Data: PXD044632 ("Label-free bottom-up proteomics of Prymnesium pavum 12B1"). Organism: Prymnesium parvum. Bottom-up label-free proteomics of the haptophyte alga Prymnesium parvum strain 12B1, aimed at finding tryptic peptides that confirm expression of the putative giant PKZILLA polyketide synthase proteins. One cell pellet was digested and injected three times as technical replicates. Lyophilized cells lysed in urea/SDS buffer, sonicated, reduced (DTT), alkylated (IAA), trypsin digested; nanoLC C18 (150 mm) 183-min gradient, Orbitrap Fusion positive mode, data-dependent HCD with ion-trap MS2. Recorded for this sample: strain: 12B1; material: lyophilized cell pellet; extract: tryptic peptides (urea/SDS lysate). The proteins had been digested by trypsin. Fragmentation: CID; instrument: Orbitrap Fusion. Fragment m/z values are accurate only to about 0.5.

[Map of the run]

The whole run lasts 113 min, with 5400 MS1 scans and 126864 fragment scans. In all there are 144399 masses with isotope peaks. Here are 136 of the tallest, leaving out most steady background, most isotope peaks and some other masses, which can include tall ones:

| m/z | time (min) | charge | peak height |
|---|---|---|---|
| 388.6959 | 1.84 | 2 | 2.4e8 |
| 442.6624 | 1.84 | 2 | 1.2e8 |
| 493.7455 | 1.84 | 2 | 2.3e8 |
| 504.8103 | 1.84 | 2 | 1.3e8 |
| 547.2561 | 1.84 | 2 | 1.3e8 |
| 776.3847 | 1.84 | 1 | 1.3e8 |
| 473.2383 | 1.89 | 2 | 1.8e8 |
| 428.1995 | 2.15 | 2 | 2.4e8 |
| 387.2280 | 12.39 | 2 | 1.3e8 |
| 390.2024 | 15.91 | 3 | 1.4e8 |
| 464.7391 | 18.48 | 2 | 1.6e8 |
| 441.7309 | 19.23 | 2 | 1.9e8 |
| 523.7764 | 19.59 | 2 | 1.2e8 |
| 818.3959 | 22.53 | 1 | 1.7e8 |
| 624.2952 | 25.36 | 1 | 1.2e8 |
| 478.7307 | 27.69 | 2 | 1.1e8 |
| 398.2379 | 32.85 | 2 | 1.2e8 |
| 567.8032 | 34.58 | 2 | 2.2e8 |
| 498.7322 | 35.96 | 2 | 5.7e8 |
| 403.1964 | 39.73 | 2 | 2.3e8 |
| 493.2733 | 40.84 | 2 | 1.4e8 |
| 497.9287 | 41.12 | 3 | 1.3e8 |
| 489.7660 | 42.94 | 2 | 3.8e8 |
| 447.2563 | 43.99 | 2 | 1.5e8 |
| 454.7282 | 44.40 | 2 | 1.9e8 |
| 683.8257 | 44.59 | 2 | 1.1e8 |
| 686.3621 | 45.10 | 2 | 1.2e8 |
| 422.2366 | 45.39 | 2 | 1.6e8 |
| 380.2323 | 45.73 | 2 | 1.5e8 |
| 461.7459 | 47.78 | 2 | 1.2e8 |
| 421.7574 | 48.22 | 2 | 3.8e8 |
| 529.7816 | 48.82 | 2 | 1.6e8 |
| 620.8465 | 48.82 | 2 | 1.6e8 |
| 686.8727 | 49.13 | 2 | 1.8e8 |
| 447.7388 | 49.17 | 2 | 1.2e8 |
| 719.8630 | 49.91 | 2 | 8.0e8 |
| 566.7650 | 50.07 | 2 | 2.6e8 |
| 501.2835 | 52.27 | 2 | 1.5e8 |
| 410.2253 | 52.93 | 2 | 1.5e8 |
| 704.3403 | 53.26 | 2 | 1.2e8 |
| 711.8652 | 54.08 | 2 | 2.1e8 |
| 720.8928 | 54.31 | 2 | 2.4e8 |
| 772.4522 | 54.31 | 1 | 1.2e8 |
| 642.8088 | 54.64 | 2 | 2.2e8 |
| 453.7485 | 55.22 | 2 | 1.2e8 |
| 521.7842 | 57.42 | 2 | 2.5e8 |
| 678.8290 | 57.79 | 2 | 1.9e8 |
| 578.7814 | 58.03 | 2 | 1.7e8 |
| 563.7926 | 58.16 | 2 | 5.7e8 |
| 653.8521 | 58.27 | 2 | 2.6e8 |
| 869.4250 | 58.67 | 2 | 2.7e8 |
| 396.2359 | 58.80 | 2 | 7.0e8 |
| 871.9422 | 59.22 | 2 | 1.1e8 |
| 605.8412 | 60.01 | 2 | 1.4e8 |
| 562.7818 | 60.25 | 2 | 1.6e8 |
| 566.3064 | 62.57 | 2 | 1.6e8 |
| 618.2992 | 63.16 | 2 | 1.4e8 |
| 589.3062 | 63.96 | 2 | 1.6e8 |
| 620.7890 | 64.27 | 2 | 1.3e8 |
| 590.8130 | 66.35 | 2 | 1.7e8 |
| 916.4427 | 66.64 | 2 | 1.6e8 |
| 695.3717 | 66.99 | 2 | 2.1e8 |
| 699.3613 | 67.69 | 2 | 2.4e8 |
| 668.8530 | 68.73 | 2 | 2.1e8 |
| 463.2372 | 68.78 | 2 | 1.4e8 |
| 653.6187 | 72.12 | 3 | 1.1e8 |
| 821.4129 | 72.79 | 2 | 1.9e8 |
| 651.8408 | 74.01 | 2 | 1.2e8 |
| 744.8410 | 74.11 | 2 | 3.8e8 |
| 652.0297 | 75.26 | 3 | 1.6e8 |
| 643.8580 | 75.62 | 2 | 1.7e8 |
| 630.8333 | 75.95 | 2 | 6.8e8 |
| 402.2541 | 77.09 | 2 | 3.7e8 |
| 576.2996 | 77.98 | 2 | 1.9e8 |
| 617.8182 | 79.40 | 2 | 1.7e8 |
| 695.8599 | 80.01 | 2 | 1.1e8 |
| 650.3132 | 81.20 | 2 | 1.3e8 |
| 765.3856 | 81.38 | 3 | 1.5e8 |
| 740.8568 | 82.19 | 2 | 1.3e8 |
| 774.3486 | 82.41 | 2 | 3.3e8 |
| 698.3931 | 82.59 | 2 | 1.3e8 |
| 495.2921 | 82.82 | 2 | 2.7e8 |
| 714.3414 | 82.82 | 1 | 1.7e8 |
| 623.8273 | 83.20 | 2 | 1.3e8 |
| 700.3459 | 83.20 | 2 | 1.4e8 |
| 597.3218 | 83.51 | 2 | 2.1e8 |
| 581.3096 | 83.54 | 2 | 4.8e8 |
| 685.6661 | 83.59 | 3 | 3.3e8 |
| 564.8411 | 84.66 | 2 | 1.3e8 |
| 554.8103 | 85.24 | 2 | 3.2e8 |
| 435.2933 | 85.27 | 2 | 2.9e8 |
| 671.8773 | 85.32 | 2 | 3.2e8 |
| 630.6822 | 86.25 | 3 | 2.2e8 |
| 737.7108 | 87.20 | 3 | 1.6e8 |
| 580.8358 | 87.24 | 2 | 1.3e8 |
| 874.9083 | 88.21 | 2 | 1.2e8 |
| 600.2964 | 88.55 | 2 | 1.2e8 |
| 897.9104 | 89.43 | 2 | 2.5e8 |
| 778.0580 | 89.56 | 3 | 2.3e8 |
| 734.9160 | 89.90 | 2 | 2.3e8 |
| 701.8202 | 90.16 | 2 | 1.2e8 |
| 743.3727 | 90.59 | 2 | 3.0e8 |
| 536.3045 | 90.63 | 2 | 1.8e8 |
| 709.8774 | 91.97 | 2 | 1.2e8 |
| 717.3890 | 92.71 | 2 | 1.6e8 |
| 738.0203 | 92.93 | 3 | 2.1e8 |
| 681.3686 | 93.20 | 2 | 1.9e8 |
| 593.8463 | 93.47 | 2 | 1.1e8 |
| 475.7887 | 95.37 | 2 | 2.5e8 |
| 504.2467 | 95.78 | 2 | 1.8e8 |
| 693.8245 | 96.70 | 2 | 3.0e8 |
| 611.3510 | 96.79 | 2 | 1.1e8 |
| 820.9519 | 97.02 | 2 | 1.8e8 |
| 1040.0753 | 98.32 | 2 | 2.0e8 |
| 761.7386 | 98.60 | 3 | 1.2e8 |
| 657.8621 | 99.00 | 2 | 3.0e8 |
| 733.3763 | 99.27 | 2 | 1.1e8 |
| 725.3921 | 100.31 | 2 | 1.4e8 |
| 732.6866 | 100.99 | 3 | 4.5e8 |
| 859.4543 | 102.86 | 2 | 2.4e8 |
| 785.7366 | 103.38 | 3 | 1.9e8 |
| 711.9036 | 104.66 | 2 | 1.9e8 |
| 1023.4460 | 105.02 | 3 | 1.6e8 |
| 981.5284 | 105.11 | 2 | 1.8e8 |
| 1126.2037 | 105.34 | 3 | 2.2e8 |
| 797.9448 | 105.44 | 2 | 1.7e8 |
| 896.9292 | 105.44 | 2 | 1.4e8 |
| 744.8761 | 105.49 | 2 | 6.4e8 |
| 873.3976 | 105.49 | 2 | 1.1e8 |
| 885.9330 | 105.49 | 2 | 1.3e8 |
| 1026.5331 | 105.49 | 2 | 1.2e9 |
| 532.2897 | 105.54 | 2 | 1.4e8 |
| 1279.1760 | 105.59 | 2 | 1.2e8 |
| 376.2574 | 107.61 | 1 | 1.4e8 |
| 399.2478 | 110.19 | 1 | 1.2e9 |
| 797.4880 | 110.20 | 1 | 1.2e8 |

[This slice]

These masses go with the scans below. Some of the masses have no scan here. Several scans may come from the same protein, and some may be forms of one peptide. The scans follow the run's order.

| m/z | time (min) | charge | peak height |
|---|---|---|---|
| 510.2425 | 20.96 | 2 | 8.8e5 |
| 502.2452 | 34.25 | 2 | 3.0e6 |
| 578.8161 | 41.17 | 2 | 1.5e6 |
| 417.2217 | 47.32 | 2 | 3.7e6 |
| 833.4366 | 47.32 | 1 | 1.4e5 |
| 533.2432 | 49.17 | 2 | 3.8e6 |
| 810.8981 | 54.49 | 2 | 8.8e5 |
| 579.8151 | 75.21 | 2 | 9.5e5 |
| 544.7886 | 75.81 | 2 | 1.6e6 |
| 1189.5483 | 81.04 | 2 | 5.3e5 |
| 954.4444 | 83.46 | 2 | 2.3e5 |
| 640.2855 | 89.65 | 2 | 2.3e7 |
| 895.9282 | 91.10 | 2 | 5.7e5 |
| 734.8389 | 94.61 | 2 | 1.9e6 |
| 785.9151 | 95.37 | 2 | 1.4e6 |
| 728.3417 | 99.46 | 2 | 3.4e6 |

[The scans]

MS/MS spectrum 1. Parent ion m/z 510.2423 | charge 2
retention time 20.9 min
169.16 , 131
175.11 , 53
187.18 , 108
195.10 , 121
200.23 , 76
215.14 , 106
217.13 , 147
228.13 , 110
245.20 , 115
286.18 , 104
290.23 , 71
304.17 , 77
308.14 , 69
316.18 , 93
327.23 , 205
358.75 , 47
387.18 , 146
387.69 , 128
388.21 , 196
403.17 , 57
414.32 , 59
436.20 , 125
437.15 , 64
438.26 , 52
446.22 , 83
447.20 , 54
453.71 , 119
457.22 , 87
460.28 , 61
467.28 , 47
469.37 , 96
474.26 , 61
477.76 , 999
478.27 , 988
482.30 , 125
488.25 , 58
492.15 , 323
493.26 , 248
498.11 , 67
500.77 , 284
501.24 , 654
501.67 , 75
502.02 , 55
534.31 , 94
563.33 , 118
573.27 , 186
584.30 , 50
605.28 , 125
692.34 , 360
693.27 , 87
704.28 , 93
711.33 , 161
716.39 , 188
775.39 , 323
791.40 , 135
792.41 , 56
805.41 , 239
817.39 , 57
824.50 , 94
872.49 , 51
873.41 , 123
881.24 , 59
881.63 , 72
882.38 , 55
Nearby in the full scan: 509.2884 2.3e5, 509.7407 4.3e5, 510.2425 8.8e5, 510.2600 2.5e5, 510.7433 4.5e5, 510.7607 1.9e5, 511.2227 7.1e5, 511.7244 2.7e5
Candidates, best first:
* LMAMHAAM(+15.99)K, confident
Peak annotations:
ion	m/z
a2	217.13
b2	245.20
b3	316.18
y7^2+	388.21
y4	436.20
y8^2+	453.71
prec-H2O^2+	501.24
y5	573.27
b5	584.30
y6	704.28
y7	775.39
b8	873.41

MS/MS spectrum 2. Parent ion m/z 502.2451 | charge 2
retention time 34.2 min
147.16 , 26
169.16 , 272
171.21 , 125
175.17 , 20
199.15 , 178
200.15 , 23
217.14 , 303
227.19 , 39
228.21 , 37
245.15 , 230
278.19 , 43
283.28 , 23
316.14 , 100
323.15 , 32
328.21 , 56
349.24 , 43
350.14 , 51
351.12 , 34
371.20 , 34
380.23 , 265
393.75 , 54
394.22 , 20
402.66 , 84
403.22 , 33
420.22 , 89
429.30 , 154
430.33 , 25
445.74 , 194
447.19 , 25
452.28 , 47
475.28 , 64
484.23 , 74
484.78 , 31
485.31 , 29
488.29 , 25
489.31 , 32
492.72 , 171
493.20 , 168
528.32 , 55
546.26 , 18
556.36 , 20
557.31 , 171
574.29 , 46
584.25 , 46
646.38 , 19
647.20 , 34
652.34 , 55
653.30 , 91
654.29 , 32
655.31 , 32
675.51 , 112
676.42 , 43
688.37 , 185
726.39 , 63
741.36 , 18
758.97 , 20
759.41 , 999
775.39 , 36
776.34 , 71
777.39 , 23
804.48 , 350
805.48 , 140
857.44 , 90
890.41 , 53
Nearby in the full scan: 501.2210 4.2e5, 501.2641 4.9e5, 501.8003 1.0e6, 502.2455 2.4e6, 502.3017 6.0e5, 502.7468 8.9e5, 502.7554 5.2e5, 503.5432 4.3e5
Compared with scan 1, this peptide measures about 15.99 Da lighter. Shared peaks include scan 1's b2, b3 and b5. Moved by the same mass: that scan's b8 to 857.44, y4 to 420.22, y5 to 557.31, y6 to 688.37, y7 to 759.41.
Candidates, best first:
* LMAMHAAMK, confident
Peak annotations:
ion	m/z
y1	147.16
a2	217.14
b2-H2O	227.19
b2	245.15
y2	278.19
b3	316.14
y3	349.24
y7^2+	380.23
y4-NH3	403.22
y4	420.22
b4-H2O or b8^2+	429.30
y8^2+	445.74
b4	447.19
prec-H2O^2+	493.20
y5	557.31
b5	584.25
b6	655.31
y6	688.37
b7	726.39
y7-H2O	741.36
y7	759.41
b8	857.44
y8	890.41

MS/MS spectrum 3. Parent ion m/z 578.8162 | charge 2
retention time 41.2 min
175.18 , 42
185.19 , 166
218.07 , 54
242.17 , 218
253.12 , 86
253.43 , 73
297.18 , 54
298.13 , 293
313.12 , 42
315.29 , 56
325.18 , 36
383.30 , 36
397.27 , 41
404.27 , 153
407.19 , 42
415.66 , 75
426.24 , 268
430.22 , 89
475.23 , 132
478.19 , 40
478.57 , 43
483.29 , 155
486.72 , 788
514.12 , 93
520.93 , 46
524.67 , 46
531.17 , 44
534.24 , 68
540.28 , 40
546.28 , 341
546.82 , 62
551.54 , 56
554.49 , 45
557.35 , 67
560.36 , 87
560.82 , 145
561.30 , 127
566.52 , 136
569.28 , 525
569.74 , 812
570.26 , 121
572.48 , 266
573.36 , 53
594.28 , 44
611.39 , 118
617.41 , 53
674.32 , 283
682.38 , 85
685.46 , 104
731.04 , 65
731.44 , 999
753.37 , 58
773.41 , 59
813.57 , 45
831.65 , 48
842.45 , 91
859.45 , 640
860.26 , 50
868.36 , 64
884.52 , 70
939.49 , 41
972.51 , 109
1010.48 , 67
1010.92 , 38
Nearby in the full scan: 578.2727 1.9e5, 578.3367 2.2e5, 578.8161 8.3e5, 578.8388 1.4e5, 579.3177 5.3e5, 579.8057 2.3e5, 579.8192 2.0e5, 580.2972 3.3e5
Candidates, best first:
* ALLQGGAAADAAK, confident
Peak annotations:
ion	m/z
b2	185.19
y2	218.07
b3	298.13
y4	404.27
b4	426.24
y10^2+	430.22
y5	475.23
b5	483.29
y11^2+	486.72
b6	540.28
y6	546.28
prec-H2O^2+	569.74
b7-NH3	594.28
b7	611.39
y7	617.41
y8	674.32
b8	682.38
y9	731.44
b9	753.37
y10-NH3	842.45
y10	859.45
y10 iso1	860.26
b10	868.36
b11	939.49
y11	972.51
b12	1010.48

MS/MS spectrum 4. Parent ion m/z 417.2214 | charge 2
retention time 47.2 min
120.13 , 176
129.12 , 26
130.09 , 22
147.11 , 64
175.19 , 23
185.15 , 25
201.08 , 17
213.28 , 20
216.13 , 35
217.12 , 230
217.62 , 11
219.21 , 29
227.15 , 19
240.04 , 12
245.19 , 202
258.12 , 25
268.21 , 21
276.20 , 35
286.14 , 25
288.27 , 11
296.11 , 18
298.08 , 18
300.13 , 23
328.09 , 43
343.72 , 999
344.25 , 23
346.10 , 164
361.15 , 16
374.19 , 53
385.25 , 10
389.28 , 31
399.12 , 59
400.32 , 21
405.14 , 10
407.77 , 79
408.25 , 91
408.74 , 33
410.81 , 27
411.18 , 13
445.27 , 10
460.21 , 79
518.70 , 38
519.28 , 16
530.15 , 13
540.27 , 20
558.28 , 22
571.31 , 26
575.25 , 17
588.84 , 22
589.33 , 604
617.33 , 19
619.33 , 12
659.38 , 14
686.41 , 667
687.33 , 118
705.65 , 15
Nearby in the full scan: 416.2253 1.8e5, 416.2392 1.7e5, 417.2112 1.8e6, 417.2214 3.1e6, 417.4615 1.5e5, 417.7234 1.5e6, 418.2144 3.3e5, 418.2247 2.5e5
Candidates, best first:
* FPEALEK, confident
Peak annotations:
ion	m/z
y1-H2O	129.12
y1	147.11
a2	217.12
b2	245.19
y2-H2O	258.12
y2	276.20
y6^2+	343.72
a3	346.10
b3	374.19
y3	389.28
prec-H2O^2+	408.25
y4	460.21
b5	558.28
y5-H2O	571.31
y5	589.33
y6	686.41

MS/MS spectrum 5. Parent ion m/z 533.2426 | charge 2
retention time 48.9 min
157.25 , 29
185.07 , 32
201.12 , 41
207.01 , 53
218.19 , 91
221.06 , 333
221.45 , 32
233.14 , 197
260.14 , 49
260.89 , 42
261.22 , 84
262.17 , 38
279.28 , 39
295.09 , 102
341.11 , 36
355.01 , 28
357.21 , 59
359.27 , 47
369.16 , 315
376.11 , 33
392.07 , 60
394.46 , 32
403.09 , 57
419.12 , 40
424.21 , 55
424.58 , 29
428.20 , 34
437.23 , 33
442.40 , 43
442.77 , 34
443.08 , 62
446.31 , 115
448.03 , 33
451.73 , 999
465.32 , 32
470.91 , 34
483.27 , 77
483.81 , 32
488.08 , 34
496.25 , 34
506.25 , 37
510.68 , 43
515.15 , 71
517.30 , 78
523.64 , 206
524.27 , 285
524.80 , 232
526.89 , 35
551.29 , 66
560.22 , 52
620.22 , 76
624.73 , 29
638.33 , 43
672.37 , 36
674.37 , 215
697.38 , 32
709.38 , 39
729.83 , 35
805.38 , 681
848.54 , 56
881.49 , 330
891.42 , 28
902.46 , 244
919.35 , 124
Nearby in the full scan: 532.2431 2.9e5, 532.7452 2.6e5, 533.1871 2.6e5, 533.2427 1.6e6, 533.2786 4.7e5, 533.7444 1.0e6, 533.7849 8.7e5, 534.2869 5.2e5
Candidates, best first:
* YPMNNPMAK, confident
Peak annotations:
ion	m/z
y2-NH3	201.12
y2	218.19
a2	233.14
b2	261.22
y4	446.31
y8^2+	451.73
b4	506.25
prec-H2O^2+	524.27
b5	620.22
y6	674.37
y7	805.38
a8	891.42
y8	902.46
b8	919.35

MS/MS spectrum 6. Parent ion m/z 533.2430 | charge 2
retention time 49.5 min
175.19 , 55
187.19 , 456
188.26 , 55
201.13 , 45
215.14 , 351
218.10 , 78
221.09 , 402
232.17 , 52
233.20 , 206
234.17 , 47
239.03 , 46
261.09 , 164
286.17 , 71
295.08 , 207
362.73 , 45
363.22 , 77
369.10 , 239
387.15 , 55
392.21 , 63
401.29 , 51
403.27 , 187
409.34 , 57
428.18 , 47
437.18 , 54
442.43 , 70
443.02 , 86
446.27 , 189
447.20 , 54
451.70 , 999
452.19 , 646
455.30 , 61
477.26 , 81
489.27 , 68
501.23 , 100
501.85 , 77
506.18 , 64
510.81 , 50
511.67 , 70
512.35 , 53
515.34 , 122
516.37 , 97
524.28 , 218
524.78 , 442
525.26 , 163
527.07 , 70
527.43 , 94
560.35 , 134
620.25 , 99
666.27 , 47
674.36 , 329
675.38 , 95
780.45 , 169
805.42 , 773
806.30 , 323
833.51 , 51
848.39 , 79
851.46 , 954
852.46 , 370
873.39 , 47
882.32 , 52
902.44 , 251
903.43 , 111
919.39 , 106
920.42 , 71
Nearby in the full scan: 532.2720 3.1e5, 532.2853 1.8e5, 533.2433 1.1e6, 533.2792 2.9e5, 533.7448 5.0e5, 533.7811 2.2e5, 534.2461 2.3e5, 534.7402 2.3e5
Same precursor as scan 5. Recurring here: that scan's b5, b8, y2, y4, y6, y7, y8 and y8^2+.
Candidates, best first:
* YPMNNPMAK, confident
Peak annotations:
ion	m/z
y2-NH3	201.13
y2	218.10
a2	233.20
b2	261.09
b3	392.21
y7^2+	403.27
y4	446.27
y4 iso1	447.20
y8^2+	451.70
b4-NH3	489.27
b4	506.18
prec-H2O^2+	524.28
y5	560.35
b5	620.25
y6	674.36
y6 iso1	675.38
y7	805.42
y7 iso1	806.30
b7	848.39
y8	902.44
y8 iso1	903.43
b8	919.39
b8 iso1	920.42

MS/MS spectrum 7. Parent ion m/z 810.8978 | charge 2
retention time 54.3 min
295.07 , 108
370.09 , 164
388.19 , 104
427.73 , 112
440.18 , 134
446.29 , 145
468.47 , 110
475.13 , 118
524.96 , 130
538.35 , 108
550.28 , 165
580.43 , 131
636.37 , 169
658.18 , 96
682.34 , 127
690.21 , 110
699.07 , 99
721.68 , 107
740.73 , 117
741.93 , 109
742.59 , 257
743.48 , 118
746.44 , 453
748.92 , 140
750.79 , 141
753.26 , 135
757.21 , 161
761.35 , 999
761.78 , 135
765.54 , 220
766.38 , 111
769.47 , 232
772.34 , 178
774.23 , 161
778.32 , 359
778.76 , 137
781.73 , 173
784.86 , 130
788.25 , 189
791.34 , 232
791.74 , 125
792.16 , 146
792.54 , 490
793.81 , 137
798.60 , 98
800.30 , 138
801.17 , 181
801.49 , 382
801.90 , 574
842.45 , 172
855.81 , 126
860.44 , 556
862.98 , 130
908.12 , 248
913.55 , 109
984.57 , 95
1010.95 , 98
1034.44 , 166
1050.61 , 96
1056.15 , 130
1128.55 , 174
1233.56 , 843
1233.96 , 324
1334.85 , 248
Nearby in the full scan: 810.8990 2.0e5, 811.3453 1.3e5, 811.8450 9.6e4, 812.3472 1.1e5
Candidates, best first:
* ASGATPLYVASQNDAR, probable
Peak annotations:
ion	m/z
b5-H2O	370.09
b5	388.19
y4	475.13
y6	690.21
y7 or b8	761.35
prec-H2O^2+	801.90
b9-H2O or y8-H2O	842.45
y8	860.44
b10-H2O	913.55
b12-H2O	1128.55
y11	1233.56

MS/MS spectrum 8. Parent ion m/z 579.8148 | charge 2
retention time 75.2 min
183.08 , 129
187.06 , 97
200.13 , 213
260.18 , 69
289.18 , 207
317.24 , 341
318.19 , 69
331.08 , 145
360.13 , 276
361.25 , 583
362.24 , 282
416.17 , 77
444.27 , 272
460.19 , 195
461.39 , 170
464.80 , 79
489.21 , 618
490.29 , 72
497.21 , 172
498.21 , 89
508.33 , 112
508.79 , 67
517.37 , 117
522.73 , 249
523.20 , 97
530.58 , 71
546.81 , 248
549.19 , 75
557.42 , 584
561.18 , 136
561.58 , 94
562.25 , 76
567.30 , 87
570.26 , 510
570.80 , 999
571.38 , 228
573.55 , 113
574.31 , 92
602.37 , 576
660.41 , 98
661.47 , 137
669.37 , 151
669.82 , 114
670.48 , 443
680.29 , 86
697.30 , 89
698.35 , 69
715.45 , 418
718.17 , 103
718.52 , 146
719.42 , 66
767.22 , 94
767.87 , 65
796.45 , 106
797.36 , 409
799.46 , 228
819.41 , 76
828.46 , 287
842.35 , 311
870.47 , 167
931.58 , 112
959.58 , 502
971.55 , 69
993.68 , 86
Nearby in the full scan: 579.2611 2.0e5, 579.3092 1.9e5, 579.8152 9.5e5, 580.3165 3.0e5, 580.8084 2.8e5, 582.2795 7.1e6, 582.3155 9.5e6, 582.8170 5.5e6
Candidates, best first:
* AQMLLLEANR, confident
Peak annotations:
ion	m/z
b2-NH3	183.08
b2	200.13
y2	289.18
b3	331.08
y3	360.13
a4	416.17
b4	444.27
y4	489.21
y4 iso1	490.29
b5	557.42
prec-H2O^2+	570.80
y5	602.37
b6	670.48
y6	715.45
b7	799.46
y7	828.46
b8	870.47
y8	959.58

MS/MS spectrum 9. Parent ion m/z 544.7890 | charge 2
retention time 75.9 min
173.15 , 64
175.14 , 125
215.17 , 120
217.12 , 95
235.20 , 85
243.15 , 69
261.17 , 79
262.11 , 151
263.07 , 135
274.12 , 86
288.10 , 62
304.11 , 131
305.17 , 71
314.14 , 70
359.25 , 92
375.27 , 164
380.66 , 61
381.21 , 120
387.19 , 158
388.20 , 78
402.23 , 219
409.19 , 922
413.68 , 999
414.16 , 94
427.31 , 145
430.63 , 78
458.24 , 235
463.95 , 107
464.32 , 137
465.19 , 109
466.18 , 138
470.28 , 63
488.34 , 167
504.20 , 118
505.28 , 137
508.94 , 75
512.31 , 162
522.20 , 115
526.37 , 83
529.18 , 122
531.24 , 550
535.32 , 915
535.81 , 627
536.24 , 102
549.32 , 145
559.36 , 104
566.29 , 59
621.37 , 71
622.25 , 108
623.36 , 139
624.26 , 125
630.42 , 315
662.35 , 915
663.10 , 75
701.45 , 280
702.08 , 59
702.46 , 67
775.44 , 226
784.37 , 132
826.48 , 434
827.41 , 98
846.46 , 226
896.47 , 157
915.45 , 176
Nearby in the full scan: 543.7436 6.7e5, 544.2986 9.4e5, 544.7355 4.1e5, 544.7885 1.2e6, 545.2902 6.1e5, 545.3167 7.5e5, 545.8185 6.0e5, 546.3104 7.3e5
Candidates, best first:
* ELALMEQVR, confident
Peak annotations:
ion	m/z
y1	175.14
a2	215.17
b2	243.15
y2	274.12
b3	314.14
y3	402.23
b4-H2O	409.19
b4	427.31
y4	531.24
prec-H2O^2+	535.32
y5	662.35
y6	775.44
y7	846.46
b8-H2O	896.47

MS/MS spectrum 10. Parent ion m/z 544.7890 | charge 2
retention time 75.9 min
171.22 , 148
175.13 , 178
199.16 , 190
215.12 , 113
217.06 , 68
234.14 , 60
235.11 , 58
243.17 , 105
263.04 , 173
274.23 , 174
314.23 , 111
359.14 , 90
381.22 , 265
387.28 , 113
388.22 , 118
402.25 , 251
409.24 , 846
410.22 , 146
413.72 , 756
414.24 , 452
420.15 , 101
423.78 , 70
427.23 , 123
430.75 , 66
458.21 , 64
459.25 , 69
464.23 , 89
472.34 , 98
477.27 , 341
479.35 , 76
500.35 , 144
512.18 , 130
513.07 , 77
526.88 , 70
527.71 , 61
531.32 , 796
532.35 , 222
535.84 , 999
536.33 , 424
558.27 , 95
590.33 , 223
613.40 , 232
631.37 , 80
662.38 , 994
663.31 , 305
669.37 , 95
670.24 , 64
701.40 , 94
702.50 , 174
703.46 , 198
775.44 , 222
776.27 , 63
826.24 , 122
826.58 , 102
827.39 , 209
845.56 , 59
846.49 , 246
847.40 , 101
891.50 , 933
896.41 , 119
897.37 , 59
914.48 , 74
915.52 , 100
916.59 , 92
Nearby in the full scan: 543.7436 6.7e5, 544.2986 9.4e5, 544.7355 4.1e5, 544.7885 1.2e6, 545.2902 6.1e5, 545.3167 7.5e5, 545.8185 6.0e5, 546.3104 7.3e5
Same precursor as scan 9 and at about the same time. The peaks in common include scan 9's b4, y1, y2, y3, y4, y5, y6 and y7.
Candidates, best first:
* ELALMEQVR, confident
Peak annotations:
ion	m/z
y1	175.13
a2	215.12
b2	243.17
y2	274.23
b3	314.23
y6^2+	388.22
y3	402.25
b4-H2O	409.24
b4-H2O iso1	410.22
y7^2+	423.78
b4	427.23
y4	531.32
y4 iso1	532.35
prec-H2O^2+	535.84
b5	558.27
y5	662.38
y5 iso1	663.31
b6-H2O	669.37
y6	775.44
y6 iso1	776.27
y7	846.49
y7 iso1	847.40
b8-H2O	896.41
b8	914.48

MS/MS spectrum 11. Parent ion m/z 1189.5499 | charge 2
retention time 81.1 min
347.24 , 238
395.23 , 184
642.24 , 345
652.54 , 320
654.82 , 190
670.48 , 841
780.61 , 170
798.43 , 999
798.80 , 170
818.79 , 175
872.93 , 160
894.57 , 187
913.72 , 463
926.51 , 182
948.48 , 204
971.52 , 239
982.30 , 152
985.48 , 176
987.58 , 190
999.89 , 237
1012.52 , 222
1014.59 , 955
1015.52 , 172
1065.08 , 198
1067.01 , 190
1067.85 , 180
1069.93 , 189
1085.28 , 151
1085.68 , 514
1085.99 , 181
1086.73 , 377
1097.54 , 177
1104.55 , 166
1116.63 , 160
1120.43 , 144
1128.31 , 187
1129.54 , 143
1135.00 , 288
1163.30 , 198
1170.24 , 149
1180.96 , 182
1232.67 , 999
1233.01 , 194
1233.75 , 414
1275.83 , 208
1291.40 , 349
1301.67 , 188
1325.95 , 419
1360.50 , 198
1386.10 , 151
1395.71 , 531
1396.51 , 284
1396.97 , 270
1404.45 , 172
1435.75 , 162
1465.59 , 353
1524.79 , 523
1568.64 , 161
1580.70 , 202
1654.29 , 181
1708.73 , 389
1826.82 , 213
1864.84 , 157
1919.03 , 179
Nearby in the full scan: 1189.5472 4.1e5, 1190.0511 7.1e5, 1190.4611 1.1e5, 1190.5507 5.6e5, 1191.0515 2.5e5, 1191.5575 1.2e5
Candidates, best first:
* SYGEDSSQEYFATDKPLLAEK, confident
Peak annotations:
ion	m/z
y3	347.24
y6	670.48
y7	798.43
y8 or y16^2+	913.72
y17^2+	971.52
y9	1014.59
y9 iso1	1015.52
y10	1085.68
b20^2+	1116.63
y11	1232.67
y12	1395.71
b13	1465.59
y13	1524.79
b14	1580.70
b15	1708.73
y16	1826.82

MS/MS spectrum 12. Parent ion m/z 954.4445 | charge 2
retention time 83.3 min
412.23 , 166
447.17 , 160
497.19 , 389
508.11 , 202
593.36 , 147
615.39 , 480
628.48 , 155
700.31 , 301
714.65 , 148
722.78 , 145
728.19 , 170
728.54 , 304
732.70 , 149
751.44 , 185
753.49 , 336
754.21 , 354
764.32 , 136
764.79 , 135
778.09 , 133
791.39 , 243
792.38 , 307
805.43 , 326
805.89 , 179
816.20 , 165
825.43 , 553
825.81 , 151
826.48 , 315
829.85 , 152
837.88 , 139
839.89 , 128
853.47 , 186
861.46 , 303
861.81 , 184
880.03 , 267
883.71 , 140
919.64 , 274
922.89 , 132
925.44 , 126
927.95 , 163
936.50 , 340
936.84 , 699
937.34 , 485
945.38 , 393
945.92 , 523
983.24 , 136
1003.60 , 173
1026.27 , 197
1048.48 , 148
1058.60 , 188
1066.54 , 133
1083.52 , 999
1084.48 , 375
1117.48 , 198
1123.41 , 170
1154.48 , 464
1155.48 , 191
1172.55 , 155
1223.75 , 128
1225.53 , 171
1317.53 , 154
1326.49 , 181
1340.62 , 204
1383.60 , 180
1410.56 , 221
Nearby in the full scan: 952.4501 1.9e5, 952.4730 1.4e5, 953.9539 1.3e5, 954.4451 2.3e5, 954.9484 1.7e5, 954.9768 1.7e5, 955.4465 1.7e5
Candidates, best first:
* ADPNVADAAGTTAC(+57.02)YIAAR, confident
Peak annotations:
ion	m/z
y4-H2O	412.23
b5	497.19
y5	593.36
y6	753.49
b8	754.21
b9	825.43
y17^2+	861.46
y8	925.44
prec-H2O^2+	945.92
b12-H2O or y10-NH3	1066.54
y10	1083.52
y11	1154.48
y12	1225.53
y13	1340.62

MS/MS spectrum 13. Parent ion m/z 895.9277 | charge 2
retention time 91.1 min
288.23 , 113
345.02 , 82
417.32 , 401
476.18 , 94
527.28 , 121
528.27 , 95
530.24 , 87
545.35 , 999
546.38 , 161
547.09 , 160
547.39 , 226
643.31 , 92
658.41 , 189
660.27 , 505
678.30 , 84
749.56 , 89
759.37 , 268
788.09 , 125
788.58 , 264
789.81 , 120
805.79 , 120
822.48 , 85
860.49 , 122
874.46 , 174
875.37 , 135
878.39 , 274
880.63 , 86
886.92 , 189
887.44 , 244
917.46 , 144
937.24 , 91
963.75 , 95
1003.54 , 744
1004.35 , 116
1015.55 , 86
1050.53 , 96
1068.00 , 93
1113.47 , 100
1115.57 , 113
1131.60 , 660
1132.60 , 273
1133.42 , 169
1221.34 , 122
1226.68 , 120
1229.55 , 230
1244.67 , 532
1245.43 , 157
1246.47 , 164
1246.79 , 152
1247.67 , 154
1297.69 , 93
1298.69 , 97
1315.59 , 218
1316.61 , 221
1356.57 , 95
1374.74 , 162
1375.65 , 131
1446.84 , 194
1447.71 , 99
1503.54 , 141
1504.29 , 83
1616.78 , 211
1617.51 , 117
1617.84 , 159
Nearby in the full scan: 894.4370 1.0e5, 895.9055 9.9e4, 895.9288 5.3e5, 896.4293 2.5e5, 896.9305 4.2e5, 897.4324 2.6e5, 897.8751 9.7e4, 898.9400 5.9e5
Candidates, best first:
* DTQMALQEDTLQELR, confident
Peak annotations:
ion	m/z
y2	288.23
b3	345.02
y3	417.32
b4	476.18
y4-H2O	527.28
b5-NH3	530.24
y4	545.35
y4 iso1	546.38
b5	547.39
b6-NH3	643.31
y5	658.41
b6	660.27
y6	759.37
y7	874.46
prec-H2O^2+	886.92
b8	917.46
y8	1003.54
y8 iso1	1004.35
b9-NH3	1015.55
b10-H2O	1115.57
y9	1131.60
y9 iso1	1132.60
y10-H2O	1226.68
b11-NH3	1229.55
y10	1244.67
b11	1246.47
y11-H2O	1297.69
y11-NH3	1298.69
y11	1315.59
y11 iso1	1316.61
b12-H2O	1356.57
b12	1374.74
b12 iso1	1375.65
y12	1446.84
y12 iso1	1447.71
b13	1503.54
b14	1616.78

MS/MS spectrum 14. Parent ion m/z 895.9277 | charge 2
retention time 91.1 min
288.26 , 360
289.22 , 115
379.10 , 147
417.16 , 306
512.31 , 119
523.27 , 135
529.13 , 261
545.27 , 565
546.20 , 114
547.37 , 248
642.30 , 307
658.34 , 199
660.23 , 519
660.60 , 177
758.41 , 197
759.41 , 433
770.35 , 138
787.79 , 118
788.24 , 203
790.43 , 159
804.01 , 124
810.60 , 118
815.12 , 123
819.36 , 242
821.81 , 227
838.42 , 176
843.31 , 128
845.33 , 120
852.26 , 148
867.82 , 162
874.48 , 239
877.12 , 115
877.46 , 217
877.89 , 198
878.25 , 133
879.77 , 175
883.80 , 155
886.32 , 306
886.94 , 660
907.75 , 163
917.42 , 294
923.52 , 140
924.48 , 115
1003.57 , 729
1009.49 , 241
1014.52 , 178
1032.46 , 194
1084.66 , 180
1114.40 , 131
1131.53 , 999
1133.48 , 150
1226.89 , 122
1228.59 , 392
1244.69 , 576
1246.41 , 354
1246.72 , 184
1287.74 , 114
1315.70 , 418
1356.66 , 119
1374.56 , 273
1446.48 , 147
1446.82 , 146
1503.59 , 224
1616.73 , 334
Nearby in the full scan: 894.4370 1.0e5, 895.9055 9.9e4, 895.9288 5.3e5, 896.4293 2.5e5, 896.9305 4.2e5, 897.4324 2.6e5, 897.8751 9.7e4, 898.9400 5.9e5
Same precursor as scan 13 and at about the same time. Recurring here: scan 13's y5, y6, y7, y8, y9, y10, y11 and y12.
Candidates, best first:
* DTQMALQEDTLQELR, confident
Peak annotations:
ion	m/z
y2	288.26
y3	417.16
b5-H2O	529.13
y4	545.27
y4 iso1	546.20
b6-H2O	642.30
y5	658.34
b6	660.23
y6	759.41
b7-H2O	770.35
y13^2+	787.79
b7	788.24
y14^2+	838.42
y7	874.48
prec-H2O^2+	886.94
b8	917.42
y8	1003.57
b9	1032.46
y9	1131.53
b10	1133.48
b11-H2O	1228.59
y10	1244.69
b11	1246.41
y11	1315.70
b12-H2O	1356.66
b12	1374.56
y12	1446.82
b13	1503.59
b14	1616.73

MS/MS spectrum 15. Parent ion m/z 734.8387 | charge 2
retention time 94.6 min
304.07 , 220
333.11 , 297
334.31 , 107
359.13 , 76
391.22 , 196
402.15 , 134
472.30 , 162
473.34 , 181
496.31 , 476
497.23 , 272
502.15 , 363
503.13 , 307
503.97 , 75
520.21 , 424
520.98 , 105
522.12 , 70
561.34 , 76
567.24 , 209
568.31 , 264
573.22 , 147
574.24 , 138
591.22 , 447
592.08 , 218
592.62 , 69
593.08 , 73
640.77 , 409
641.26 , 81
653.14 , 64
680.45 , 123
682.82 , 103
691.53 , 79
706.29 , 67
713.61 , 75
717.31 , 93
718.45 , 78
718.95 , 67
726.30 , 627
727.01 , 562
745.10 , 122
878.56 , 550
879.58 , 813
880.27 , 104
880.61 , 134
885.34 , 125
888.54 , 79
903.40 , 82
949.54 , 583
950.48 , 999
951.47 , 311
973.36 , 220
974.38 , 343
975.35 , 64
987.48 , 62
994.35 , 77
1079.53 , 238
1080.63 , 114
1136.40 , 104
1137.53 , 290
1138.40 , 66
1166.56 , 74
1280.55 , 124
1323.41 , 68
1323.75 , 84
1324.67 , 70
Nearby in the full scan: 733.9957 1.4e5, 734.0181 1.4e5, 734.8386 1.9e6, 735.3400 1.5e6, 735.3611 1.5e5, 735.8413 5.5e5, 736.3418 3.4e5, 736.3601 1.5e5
Candidates, best first:
* (+42.01)-M(+15.99)NSEAPTLAYWK, confident
Peak annotations:
ion	m/z
b2	304.07
y2	333.11
b3	391.22
y3	496.31
b4-H2O	502.15
b4	520.21
y4	567.24
b5-H2O	573.22
b5	591.22
b5 iso1	592.08
y11^2+	640.77
y5	680.45
y7	878.56
b8-NH3	885.34
y8	949.54
b9	973.36
b10	1136.40

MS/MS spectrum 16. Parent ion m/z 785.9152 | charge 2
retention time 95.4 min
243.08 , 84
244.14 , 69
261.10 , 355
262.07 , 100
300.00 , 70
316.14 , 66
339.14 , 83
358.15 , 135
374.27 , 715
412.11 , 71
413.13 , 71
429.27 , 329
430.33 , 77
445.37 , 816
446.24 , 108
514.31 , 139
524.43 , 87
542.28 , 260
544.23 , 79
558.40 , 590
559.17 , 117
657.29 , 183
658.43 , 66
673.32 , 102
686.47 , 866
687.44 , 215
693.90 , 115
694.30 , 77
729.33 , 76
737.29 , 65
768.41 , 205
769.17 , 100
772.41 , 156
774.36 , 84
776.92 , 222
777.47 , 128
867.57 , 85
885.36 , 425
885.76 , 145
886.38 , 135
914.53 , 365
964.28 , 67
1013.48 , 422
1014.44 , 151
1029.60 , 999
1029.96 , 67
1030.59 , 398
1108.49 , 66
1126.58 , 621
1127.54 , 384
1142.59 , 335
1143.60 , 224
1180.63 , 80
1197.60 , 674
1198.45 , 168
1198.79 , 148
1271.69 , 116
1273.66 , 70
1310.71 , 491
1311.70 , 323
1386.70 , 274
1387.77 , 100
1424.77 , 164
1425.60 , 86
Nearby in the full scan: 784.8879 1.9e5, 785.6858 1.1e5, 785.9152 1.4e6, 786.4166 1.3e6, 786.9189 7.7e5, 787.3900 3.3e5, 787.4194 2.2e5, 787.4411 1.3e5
Candidates, best first:
* IADELDEVQLALNK, confident
Peak annotations:
ion	m/z
y2-H2O	243.08
y2	261.10
y3	374.27
b4-NH3	412.11
b4	429.27
b4 iso1	430.33
y4	445.37
y4 iso1	446.24
a5	514.31
b5	542.28
y5	558.40
b6	657.29
b6 iso1	658.43
y6	686.47
y6 iso1	687.44
y12^2+	693.90
y13^2+	729.33
b7-H2O or y7-NH3	768.41
prec-H2O^2+	776.92
b8	885.36
y8	914.53
b9	1013.48
b9 iso1	1014.44
y9	1029.60
b10-H2O	1108.49
b10	1126.58
b10 iso1	1127.54
y10	1142.59
y10 iso1	1143.60
b11-NH3	1180.63
b11	1197.60
b11 iso1	1198.45
y11	1271.69
b12	1310.71
b12 iso1	1311.70
y12	1386.70
y12 iso1	1387.77
b13	1424.77
b13 iso1	1425.60

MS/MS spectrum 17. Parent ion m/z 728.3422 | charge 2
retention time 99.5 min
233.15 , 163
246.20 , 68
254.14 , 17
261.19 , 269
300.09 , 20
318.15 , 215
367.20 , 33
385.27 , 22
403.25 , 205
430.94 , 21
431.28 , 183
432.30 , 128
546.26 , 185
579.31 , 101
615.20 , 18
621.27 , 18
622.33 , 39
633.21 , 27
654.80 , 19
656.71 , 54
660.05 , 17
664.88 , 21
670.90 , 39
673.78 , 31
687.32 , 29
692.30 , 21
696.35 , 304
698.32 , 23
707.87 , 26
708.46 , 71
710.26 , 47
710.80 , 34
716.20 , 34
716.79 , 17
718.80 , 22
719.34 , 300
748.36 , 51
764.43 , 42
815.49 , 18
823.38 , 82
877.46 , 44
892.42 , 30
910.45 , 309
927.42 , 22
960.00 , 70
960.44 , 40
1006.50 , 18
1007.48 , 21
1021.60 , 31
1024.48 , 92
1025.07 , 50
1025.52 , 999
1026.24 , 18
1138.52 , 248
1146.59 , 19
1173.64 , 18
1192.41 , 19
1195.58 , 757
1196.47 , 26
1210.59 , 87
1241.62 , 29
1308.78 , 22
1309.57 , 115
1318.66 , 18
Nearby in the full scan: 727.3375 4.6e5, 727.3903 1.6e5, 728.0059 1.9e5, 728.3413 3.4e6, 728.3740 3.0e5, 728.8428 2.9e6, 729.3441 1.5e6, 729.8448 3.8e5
Candidates, best first:
* M(+15.99)LGIDSDEFWVK, confident
Peak annotations:
ion	m/z
a2	233.15
y2	246.20
b2	261.19
b3-H2O	300.09
b3	318.15
a4	403.25
b4	431.28
y3	432.30
b5	546.26
y4	579.31
b6	633.21
y5	708.46
prec-H2O^2+	719.34
b7	748.36
y6	823.38
b8	877.46
y7-H2O	892.42
y7	910.45
b9-H2O	1006.50
y8-H2O	1007.48
b9	1024.48
y8	1025.52
y9	1138.52
y10	1195.58
y10 iso1	1196.47
b10	1210.59
y11	1308.78
b11	1309.57

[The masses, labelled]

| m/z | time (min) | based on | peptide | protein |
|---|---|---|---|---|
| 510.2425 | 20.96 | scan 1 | LMAMHAAM(+15.99)K | glutathione transferase (A0AB34K642) |
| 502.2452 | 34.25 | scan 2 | LMAMHAAMK | glutathione transferase (A0AB34K642) |
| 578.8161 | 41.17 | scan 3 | ALLQGGAAADAAK | Protein kinase domain-containing protein (A0AB34K454) |
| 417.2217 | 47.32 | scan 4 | FPEALEK | glutathione transferase (A0AB34K642) |
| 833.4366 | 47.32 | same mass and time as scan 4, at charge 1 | FPEALEK | glutathione transferase (A0AB34K642) |
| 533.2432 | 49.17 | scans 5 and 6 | YPMNNPMAK | glutathione transferase (A0AB34K642) |
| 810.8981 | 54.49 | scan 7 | ASGATPLYVASQNDAR | Protein kinase domain-containing protein (A0AB34K454) |
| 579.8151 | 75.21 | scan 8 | AQMLLLEANR | Protein kinase domain-containing protein (A0AB34K454) |
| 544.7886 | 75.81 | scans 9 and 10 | ELALMEQVR | Protein kinase domain-containing protein (A0AB34K454) |
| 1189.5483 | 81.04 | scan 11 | SYGEDSSQEYFATDKPLLAEK | glutathione transferase (A0AB34K642) |
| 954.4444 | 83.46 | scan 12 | ADPNVADAAGTTAC(+57.02)YIAAR | Protein kinase domain-containing protein (A0AB34K454) |
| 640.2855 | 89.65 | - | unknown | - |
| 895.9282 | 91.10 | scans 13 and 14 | DTQMALQEDTLQELR | Protein kinase domain-containing protein (A0AB34K454) |
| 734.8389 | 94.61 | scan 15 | (+42.01)-M(+15.99)NSEAPTLAYWK | glutathione transferase (A0AB34K642) |
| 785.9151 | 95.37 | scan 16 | IADELDEVQLALNK | Protein kinase domain-containing protein (A0AB34K454) |
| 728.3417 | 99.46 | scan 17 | M(+15.99)LGIDSDEFWVK | glutathione transferase (A0AB34K642) |

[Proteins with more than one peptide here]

- Scans 1, 2, 4, 5, 6, 11, 15 and 17: 6 peptides of glutathione transferase (AB1Y20_009985, A0AB34K642). These scans cover residues 1-12, 35-55, 84-95, 126-132, 192-200 and 217-225 of its 247 residues.
- Scans 3, 7, 8, 9, 10, 12, 13, 14 and 16: 7 peptides of Protein kinase domain-containing protein (AB1Y20_015849, A0AB34K454). These scans cover residues 79-97, 119-134, 139-151, 251-265, 460-468, 518-527 and 542-555 of its 1267 residues.